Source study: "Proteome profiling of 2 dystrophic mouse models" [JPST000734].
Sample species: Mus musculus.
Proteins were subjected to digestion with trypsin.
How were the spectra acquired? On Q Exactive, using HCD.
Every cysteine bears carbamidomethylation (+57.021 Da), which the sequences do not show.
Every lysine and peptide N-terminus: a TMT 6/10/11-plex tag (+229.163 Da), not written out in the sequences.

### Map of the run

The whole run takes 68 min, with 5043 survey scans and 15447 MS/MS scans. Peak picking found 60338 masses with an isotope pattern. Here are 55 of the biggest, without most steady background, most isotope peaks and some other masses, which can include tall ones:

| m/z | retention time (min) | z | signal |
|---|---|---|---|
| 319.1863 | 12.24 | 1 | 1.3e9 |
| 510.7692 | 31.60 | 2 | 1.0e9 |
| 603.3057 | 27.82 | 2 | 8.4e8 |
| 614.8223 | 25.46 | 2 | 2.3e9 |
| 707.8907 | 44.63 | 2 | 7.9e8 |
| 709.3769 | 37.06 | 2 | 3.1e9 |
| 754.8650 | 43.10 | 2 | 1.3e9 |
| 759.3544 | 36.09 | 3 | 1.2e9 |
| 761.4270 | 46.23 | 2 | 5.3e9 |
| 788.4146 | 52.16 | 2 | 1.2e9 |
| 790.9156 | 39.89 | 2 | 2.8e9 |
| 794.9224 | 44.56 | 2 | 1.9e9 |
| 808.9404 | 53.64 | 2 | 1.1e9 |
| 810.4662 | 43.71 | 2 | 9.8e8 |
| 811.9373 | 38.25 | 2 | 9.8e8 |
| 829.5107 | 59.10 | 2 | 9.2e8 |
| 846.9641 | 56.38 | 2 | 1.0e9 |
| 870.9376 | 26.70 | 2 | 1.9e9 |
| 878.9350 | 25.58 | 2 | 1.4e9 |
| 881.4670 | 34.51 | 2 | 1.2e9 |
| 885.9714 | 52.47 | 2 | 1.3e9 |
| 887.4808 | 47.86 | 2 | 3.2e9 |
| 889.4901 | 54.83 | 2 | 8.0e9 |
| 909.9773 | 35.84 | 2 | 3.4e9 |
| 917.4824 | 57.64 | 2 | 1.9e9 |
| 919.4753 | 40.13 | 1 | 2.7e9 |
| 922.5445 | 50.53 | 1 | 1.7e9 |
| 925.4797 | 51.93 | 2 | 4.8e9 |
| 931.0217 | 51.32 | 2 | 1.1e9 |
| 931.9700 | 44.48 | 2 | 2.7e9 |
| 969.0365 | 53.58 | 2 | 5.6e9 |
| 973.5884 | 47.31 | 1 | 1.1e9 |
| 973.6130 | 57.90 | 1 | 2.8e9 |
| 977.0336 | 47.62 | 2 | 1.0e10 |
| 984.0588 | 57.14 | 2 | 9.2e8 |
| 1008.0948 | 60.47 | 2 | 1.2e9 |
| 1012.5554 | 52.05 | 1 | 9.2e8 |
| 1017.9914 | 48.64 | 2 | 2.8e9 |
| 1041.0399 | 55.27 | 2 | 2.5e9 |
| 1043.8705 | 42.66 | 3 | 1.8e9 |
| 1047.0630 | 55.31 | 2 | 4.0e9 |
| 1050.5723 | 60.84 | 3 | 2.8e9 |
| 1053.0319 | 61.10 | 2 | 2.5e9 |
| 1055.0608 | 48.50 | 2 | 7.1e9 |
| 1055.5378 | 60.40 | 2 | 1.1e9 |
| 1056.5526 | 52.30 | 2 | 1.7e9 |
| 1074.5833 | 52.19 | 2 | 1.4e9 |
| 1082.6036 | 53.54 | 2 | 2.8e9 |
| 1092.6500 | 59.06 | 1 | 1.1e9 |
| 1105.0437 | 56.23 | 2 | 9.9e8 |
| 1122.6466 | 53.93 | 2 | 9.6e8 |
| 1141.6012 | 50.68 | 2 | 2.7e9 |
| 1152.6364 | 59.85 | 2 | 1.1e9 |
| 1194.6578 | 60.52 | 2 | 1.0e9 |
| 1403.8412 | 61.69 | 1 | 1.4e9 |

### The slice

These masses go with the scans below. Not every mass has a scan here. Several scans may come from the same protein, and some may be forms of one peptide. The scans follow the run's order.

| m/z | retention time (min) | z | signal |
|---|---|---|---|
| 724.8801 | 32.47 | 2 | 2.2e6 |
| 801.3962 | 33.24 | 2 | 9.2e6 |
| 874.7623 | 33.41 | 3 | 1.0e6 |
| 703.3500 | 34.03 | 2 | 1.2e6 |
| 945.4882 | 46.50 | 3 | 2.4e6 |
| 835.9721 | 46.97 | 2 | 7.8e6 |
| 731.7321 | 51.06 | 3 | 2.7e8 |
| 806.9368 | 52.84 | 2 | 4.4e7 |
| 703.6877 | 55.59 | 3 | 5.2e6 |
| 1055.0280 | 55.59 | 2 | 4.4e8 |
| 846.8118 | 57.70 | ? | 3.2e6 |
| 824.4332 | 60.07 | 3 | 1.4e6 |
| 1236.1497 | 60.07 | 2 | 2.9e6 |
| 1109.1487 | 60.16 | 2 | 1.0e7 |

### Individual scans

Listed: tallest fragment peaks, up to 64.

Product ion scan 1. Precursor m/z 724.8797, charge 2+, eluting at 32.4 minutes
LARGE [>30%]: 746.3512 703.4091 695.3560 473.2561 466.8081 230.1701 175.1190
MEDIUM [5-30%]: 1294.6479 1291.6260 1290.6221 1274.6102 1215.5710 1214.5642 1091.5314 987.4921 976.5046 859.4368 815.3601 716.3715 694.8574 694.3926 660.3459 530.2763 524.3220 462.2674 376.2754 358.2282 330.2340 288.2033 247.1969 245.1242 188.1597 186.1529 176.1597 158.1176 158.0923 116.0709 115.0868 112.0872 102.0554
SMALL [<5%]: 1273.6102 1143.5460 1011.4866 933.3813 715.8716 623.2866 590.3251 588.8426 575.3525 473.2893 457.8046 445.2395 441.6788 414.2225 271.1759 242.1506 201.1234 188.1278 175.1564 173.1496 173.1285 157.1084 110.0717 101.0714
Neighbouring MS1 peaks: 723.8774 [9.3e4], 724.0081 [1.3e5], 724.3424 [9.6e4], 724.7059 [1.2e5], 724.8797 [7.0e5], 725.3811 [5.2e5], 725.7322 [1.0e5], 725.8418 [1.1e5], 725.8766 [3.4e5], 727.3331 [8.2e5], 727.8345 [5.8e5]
Fragment assignments:
175.1190: y1
288.2033: y2
462.2674: y4
590.3251: y5
703.4091: y6
976.5046: y9
1091.5314: y10
358.2282: b1
473.2561: b2
530.2763: b3
746.3512: b5
859.4368: b6
987.4921: b7
157.1084: y1-H2O
158.0923: y1-NH3
271.1759: y2-NH3
445.2395: y4-NH3
1143.5460: b9-H2O
330.2340: a1
715.8716: p-H2O^2
716.3715: p-NH3^2
173.1285: int(SL-CO)
201.1234: int(SL)
242.1506: int(LQ)
101.0714: immonium Q
112.0872: immonium R-NH3
230.1701: whole tag
Ranking:
#1 QDGTDLQSSLR, 0.99
Protein: Pericentrin (Pcnt, P48725)

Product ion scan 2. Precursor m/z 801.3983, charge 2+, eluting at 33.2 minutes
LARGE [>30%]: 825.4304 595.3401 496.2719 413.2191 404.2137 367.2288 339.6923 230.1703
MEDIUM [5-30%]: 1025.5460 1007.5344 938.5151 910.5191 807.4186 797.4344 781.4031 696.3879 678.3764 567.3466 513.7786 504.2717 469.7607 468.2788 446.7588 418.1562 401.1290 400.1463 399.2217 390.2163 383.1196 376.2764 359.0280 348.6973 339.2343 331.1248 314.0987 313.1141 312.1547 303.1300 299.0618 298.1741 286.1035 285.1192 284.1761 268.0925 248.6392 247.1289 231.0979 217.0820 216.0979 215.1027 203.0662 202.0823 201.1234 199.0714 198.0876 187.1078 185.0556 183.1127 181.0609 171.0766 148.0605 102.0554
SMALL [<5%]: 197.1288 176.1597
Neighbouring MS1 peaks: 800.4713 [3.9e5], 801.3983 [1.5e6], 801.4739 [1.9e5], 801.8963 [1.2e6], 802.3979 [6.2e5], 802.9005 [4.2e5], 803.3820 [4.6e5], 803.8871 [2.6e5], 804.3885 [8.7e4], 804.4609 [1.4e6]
Fragment assignments:
148.0605: y1
247.1289: y2
367.2288: b1
496.2719: b2
595.3401: b3
696.3879: b4
825.4304: b5
938.5151: b6
469.7607: b6^2
1025.5460: b7
678.3764: b4-H2O
807.4186: b5-H2O
1007.5344: b7-H2O
504.2717: b7-H2O^2
339.2343: a1
468.2788: a2
567.3466: a3
797.4344: a5
910.5191: a6
183.1127: int(VT-H2O)
187.1078: int(DV-CO)
198.0876: int(NT-H2O)
199.0714: int(TD-H2O)
201.1234: int(VT)
202.0823: int(SN)
215.1027: int(DV)
216.0979: int(NT)
217.0820: int(TD)
231.0979: int(TE)
285.1192: int(SNT-H2O)
303.1300: int(SNT)
313.1141: int(NTD-H2O)
331.1248: int(NTD)
418.1562: int(SNTD)
102.0554: immonium E
230.1703: whole tag
Ranking:
#1 HEVTEISNTDVE, 0.99
Protein: AHNAK nucleoprotein (Ahnak, E9Q616)

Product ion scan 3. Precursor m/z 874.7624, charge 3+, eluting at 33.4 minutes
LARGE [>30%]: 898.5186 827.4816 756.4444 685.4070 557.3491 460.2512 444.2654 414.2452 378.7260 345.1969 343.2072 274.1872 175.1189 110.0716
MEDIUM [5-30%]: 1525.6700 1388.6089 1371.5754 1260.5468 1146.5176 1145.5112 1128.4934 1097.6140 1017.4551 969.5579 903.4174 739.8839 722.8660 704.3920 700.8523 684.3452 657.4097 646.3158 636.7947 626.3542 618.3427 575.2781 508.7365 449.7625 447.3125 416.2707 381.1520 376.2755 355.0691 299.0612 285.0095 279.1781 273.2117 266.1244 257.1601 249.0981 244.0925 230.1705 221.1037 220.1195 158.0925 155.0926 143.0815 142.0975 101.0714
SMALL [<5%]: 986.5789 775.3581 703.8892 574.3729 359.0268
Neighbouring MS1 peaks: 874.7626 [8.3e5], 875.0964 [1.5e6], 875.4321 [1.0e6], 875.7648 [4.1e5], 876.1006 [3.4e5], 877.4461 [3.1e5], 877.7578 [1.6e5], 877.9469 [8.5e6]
Fragment assignments:
175.1189: y1
274.1872: y2
460.2512: y4
575.2781: y5
646.3158: y6
775.3581: y7
903.4174: y8
1017.4551: y9
1145.5112: y10
1260.5468: y11
1388.6089: y12
1525.6700: y13
345.1969: b1
444.2654: b2
557.3491: b3
685.4070: b4
756.4444: b5
827.4816: b6
898.5186: b7
969.5579: b8
1097.6140: b9
158.0925: y1-NH3
257.1601: y2-NH3
1128.4934: y10-NH3
1371.5754: y12-NH3
416.2707: a2
657.4097: a4
143.0815: int(AA)
244.0925: int(QD)
266.1244: int(QH)
381.1520: int(HQD)
101.0714: immonium Q
110.0716: immonium H
230.1705: whole tag
1146.5176: y10 iso1
Ranking:
#1 DVLQAAAAQHQDQNQEAN[+0.9840]GEVR, 0.99
Protein: Golgin subfamily A member 3 (Golga3, P55937)

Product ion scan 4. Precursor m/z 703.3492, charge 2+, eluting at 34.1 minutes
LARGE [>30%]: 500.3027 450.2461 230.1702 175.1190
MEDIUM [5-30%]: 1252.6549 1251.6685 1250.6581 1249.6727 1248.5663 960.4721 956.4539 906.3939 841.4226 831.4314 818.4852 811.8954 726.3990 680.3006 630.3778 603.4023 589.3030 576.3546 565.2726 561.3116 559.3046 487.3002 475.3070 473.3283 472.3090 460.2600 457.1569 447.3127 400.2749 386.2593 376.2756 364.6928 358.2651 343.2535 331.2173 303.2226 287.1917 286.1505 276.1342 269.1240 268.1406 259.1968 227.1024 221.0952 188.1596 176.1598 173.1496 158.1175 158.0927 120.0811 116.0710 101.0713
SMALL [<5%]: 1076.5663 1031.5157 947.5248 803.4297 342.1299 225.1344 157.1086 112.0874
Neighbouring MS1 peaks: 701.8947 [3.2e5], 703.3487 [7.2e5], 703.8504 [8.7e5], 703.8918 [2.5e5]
Fragment assignments:
175.1190: y1
450.2461: y3
565.2726: y4
680.3006: y5
906.3939: y7
287.1917: b1
386.2593: b2
500.3027: b3
726.3990: b5
841.4226: b6
956.4539: b7
157.1086: y1-H2O
158.0927: y1-NH3
286.1505: y2-NH3
259.1968: a1
358.2651: a2
472.3090: a3
342.1299: int(PED)
457.1569: int(PEDD)
101.0713: immonium Q
112.0874: immonium R-NH3
120.0811: immonium F
230.1702: whole tag
Ranking:
#1 GVNPEDDFQR, 0.99
Protein: Probable rRNA-processing protein EBP2 (Ebna1bp2, Q9D903)
Looks chimeric with: TEELEEAK, 2+, precursor 703.89. Ions: y1 376.2756, y2 447.3127, b2 460.2600, y3 576.3546, b3 589.3030, y5 818.4852, b5 831.4314, y6 947.5248, b6 960.4721, b7 1031.5157, y7 1076.5663

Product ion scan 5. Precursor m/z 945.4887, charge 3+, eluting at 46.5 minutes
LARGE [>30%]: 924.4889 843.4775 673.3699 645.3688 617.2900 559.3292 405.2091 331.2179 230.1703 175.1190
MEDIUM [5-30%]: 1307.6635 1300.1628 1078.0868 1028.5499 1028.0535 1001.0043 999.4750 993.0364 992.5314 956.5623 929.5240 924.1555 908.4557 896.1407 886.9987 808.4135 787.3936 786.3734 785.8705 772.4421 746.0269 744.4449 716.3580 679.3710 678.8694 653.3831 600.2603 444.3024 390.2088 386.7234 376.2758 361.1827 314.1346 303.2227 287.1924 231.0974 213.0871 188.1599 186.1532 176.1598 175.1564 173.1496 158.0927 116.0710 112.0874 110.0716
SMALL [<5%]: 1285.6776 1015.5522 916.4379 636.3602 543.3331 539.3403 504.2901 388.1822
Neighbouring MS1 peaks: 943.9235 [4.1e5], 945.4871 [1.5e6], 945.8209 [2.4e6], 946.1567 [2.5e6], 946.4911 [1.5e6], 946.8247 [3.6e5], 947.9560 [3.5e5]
Fragment assignments:
175.1190: y1
405.2091: y3
617.2900: y5
716.3580: y6
787.3936: y7
916.4379: y8
331.2179: b1
444.3024: b2
559.3292: b3
673.3699: b4
772.4421: b5
843.4775: b6
956.5623: b7
1285.6776: b10
158.0927: y1-NH3
388.1822: y3-NH3
600.2603: y5-NH3
999.4750: y9-CH4SO
303.2227: a1
744.4449: a5
924.1555: p-CH4SO^3
213.0871: int(PD)
231.0974: int(TE)
314.1346: int(PDT)
112.0874: immonium R-NH3
230.1703: whole tag
924.4889: p-CH4SO^3 iso1
Ranking:
#1 TLDNVAIAEEEKM[+15.9949]EAVPDTER, 0.99
Protein: (E3-independent) E2 ubiquitin-conjugating enzyme UBE2O (Ube2o, Q6ZPJ3)

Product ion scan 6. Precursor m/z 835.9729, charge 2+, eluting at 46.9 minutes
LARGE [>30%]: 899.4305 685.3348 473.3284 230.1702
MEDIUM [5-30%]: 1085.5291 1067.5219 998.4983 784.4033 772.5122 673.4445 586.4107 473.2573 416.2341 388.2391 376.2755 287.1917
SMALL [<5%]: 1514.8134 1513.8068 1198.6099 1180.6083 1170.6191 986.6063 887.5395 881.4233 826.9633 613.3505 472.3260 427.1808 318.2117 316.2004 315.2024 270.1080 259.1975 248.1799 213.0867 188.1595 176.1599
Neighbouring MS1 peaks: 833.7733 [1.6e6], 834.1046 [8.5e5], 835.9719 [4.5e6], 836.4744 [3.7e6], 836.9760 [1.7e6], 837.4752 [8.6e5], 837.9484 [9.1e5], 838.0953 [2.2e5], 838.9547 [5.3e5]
Fragment assignments:
376.2755: y1
473.3284: y2
586.4107: y3
673.4445: y4
772.5122: y5
887.5395: y6
986.6063: y7
287.1917: b1
416.2341: b2
473.2573: b3
685.3348: b5
784.4033: b6
899.4305: b7
998.4983: b8
1085.5291: b9
1198.6099: b10
881.4233: b7-H2O
1067.5219: b9-H2O
1180.6083: b10-H2O
259.1975: a1
388.2391: a2
1170.6191: a10
826.9633: p-H2O^2
213.0867: int(PD)
270.1080: int(GPD)
427.1808: int(PDVD)
230.1702: whole tag
Ranking:
#1 GEGPDVDVSLPK, 0.99
Protein: AHNAK nucleoprotein (Ahnak, E9Q616)

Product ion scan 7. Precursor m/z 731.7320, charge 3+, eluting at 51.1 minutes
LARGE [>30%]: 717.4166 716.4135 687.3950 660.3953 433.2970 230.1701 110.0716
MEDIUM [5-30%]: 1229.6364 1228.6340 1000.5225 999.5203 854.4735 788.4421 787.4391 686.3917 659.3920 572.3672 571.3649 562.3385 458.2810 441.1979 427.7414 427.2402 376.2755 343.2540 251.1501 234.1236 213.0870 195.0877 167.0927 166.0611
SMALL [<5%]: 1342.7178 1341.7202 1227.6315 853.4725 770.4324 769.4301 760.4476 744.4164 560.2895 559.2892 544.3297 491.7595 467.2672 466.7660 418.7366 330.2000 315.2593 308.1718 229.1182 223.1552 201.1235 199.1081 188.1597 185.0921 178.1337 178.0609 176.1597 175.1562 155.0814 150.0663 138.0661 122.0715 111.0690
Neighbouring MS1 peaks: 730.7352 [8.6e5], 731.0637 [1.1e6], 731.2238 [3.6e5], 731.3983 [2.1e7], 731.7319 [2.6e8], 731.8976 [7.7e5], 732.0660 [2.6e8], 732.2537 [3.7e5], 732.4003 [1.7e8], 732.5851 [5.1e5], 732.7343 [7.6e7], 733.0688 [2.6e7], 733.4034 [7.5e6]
Fragment assignments:
376.2755: y1
433.2970: y2
562.3385: y3
659.3920: y4
330.2000: y4^2
716.4135: y5
853.4725: y6
427.2402: y6^2
343.2540: b1
458.2810: b2
571.3649: b3
686.3917: b4
787.4391: b5
999.5203: b7
1227.6315: b9
544.3297: y3-H2O
769.4301: b5-H2O
315.2593: a1
155.0814: int(GP)
167.0927: int(HG-CO)
185.0921: int(PD-CO)
195.0877: int(HG)
199.1081: int(TP)
201.1235: int(DI-CO)
213.0870: int(PD)
223.1552: int(IH-CO)
229.1182: int(DI)
251.1501: int(IH)
308.1718: int(IHG)
441.1979: int(PDID)
110.0716: immonium H
230.1701: whole tag
Ranking:
#1 LDIDTPDIDIHGPEGK, 0.99
Protein: AHNAK nucleoprotein (Ahnak, E9Q616)

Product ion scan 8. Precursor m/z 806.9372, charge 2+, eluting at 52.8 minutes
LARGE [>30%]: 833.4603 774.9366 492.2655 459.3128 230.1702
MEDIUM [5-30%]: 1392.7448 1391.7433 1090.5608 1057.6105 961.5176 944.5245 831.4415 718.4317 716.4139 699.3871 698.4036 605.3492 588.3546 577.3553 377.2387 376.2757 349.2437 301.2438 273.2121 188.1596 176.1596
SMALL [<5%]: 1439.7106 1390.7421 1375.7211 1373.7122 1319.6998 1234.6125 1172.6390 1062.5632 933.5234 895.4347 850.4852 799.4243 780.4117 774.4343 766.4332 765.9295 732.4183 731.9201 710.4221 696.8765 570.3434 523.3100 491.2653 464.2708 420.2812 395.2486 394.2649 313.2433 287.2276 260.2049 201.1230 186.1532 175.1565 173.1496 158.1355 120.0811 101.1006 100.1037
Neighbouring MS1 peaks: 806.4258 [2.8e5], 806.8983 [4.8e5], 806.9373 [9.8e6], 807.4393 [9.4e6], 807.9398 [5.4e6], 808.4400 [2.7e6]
Fragment assignments:
376.2757: y1
523.3100: y2
780.4117: y4
895.4347: y5
377.2387: b1
492.2655: b2
605.3492: b3
718.4317: b4
833.4603: b5
961.5176: b6
1090.5608: b7
459.3128: y2-CH4SO
588.3546: y3-CH4SO
716.4139: y4-CH4SO
831.4415: y5-CH4SO
944.5245: y6-CH4SO
1057.6105: y7-CH4SO
1172.6390: y8-CH4SO
349.2437: a1
464.2708: a2
577.3553: a3
933.5234: a6
1062.5632: a7
774.9366: p-CH4SO^2
120.0811: immonium F
230.1702: whole tag
Ranking:
#1 FDILDQEM[+15.9949]K, 0.99
Protein: Spectrin beta chain, erythrocytic (Sptb, P15508)

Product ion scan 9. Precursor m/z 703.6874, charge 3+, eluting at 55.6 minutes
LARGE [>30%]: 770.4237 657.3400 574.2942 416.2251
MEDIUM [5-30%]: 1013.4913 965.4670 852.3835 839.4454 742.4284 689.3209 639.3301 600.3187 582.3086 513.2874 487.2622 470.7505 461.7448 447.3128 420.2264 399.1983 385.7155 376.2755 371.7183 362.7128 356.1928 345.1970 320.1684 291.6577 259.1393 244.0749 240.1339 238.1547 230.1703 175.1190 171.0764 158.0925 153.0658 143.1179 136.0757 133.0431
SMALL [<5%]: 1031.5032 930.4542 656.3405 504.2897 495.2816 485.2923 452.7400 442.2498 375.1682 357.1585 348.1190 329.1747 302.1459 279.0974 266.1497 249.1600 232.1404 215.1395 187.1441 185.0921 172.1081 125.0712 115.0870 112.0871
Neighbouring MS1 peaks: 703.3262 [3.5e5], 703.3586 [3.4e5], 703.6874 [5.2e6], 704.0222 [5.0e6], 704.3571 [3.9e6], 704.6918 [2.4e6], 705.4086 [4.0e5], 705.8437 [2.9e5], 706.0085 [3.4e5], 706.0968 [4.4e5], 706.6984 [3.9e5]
Fragment assignments:
175.1190: y1
232.1404: y2
416.2251: y4
487.2622: y5
574.2942: y6
689.3209: y7
852.3835: y8
965.4670: y9
345.1970: b1
442.2498: b2
513.2874: b3
600.3187: b4
657.3400: b5
770.4237: b6
930.4542: b7
1031.5032: b8
158.0925: y1-NH3
302.1459: y3-NH3
399.1983: y4-NH3
495.2816: b3-H2O
582.3086: b4-H2O
639.3301: b5-H2O
1013.4913: b8-H2O
485.2923: a3
742.4284: a6
185.0921: int(PS)
187.1441: int(TL-CO)
215.1395: int(TL)
279.0974: int(YD)
357.1585: int(ICT-H2O)
375.1682: int(ICT)
112.0871: immonium R-NH3
133.0431: immonium C(cam)
136.0757: immonium Y
230.1703: whole tag
Ranking:
#1 DPASGICTLLYDSAPSGR, 0.99
Protein: Phosphorylase b kinase regulatory subunit alpha, skeletal muscle isoform (Phka1, P18826)

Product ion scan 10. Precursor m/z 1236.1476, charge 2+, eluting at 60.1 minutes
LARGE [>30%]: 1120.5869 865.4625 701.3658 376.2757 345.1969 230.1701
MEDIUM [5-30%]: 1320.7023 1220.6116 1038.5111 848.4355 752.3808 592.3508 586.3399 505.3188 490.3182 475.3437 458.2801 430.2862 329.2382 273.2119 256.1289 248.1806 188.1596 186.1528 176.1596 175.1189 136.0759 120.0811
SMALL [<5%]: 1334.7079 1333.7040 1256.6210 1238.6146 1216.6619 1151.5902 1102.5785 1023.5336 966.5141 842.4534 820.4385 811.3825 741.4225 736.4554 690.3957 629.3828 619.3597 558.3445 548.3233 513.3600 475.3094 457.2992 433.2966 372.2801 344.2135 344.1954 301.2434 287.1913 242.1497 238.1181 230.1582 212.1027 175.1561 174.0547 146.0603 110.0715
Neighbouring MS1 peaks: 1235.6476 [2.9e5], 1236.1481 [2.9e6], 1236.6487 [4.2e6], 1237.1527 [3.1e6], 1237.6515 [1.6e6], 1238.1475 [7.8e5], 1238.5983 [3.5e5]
Fragment assignments:
376.2757: y1
505.3188: y2
592.3508: y3
752.3808: y4
865.4625: y5
966.5141: y6
1023.5336: y7
1120.5869: y8
1320.7023: y10
345.1969: b1
458.2801: b2
586.3399: b3
701.3658: b4
848.4355: b5
1038.5111: b6
1151.5902: b7
1238.6146: b8
1102.5785: y8-H2O
1220.6116: b8-H2O
1333.7040: b9-H2O
430.2862: a2
558.3445: a3
820.4385: a5
238.1181: int(PGT-H2O)
242.1497: int(IQ)
256.1289: int(PGT)
120.0811: immonium F
230.1701: whole tag
1334.7079: b9-H2O iso1
Ranking:
#1 DIQDFW[+3.9949]ISLPGTLCSEK, 0.90
Protein: Glypican-1 (Gpc1, Q9QZF2)

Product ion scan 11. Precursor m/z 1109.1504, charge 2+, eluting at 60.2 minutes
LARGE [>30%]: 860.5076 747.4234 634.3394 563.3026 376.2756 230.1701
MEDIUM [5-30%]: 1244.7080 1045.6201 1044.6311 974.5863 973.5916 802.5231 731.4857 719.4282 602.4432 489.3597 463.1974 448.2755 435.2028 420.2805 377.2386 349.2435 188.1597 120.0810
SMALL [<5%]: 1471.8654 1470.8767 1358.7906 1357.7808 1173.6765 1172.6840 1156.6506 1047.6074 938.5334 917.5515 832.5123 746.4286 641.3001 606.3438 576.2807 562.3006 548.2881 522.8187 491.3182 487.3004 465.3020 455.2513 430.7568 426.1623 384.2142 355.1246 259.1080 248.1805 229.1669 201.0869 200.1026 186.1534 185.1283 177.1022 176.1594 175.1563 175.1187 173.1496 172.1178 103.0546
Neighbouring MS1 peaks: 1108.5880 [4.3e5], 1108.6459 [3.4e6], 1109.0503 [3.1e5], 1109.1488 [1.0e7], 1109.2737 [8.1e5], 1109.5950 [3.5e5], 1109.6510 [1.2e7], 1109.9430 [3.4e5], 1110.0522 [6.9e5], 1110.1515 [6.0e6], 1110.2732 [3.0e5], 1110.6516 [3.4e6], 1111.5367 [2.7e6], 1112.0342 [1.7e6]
Fragment assignments:
376.2756: y1
489.3597: y2
602.4432: y3
731.4857: y4
802.5231: y5
917.5515: y6
1173.6765: y9
1244.7080: y10
1357.7808: y11
1470.8767: y12
377.2386: b1
448.2755: b2
563.3026: b3
634.3394: b4
747.4234: b5
860.5076: b6
973.5916: b7
1044.6311: b8
1172.6840: b9
1156.6506: y9-NH3
349.2435: a1
420.2805: a2
606.3438: a4
719.4282: a5
832.5123: a6
185.1283: int(AI)
200.1026: int(AQ)
201.0869: int(AE)
120.0810: immonium F
230.1701: whole tag
974.5863: b7 iso1
1358.7906: y11 iso1
Ranking:
#1 FADAIILAQAGDAELLK, 0.99
Protein: Protein transport protein Sec31B (Sec31b, Q3TZ89)

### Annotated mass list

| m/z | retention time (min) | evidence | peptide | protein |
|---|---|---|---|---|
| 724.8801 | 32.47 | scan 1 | QDGTDLQSSLR | Pcnt |
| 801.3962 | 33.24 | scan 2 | HEVTEISNTDVE | Ahnak |
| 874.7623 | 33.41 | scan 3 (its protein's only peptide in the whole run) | DVLQAAAAQHQDQNQEAN[+0.9840]GEVR | Golga3 (rests on one peptide) |
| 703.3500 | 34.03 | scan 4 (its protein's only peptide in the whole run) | GVNPEDDFQR | Ebna1bp2 (rests on one peptide) |
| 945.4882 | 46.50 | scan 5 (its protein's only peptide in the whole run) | TLDNVAIAEEEKM[+15.9949]EAVPDTER | Ube2o (rests on one peptide) |
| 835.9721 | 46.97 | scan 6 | GEGPDVDVSLPK | Ahnak |
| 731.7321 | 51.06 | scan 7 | LDIDTPDIDIHGPEGK | Ahnak |
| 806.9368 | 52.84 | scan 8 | FDILDQEM[+15.9949]K | Sptb |
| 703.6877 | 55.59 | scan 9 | DPASGICTLLYDSAPSGR | Phka1 |
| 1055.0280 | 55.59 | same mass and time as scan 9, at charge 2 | DPASGICTLLYDSAPSGR | Phka1 |
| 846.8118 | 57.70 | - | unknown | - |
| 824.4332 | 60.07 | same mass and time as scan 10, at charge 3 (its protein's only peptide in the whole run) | DIQDFW[+3.9949]ISLPGTLCSEK | Gpc1 (rests on one peptide) |
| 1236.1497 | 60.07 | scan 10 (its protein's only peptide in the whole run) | DIQDFW[+3.9949]ISLPGTLCSEK | Gpc1 (rests on one peptide) |
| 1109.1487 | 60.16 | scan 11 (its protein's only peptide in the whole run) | FADAIILAQAGDAELLK | Sec31b (rests on one peptide) |

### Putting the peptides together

- Scans 2, 6 and 7: 3 peptides of AHNAK nucleoprotein (Ahnak, E9Q616). These scans cover residues 188-199, 1140-1151 and 4338-4353 of its 5656 residues.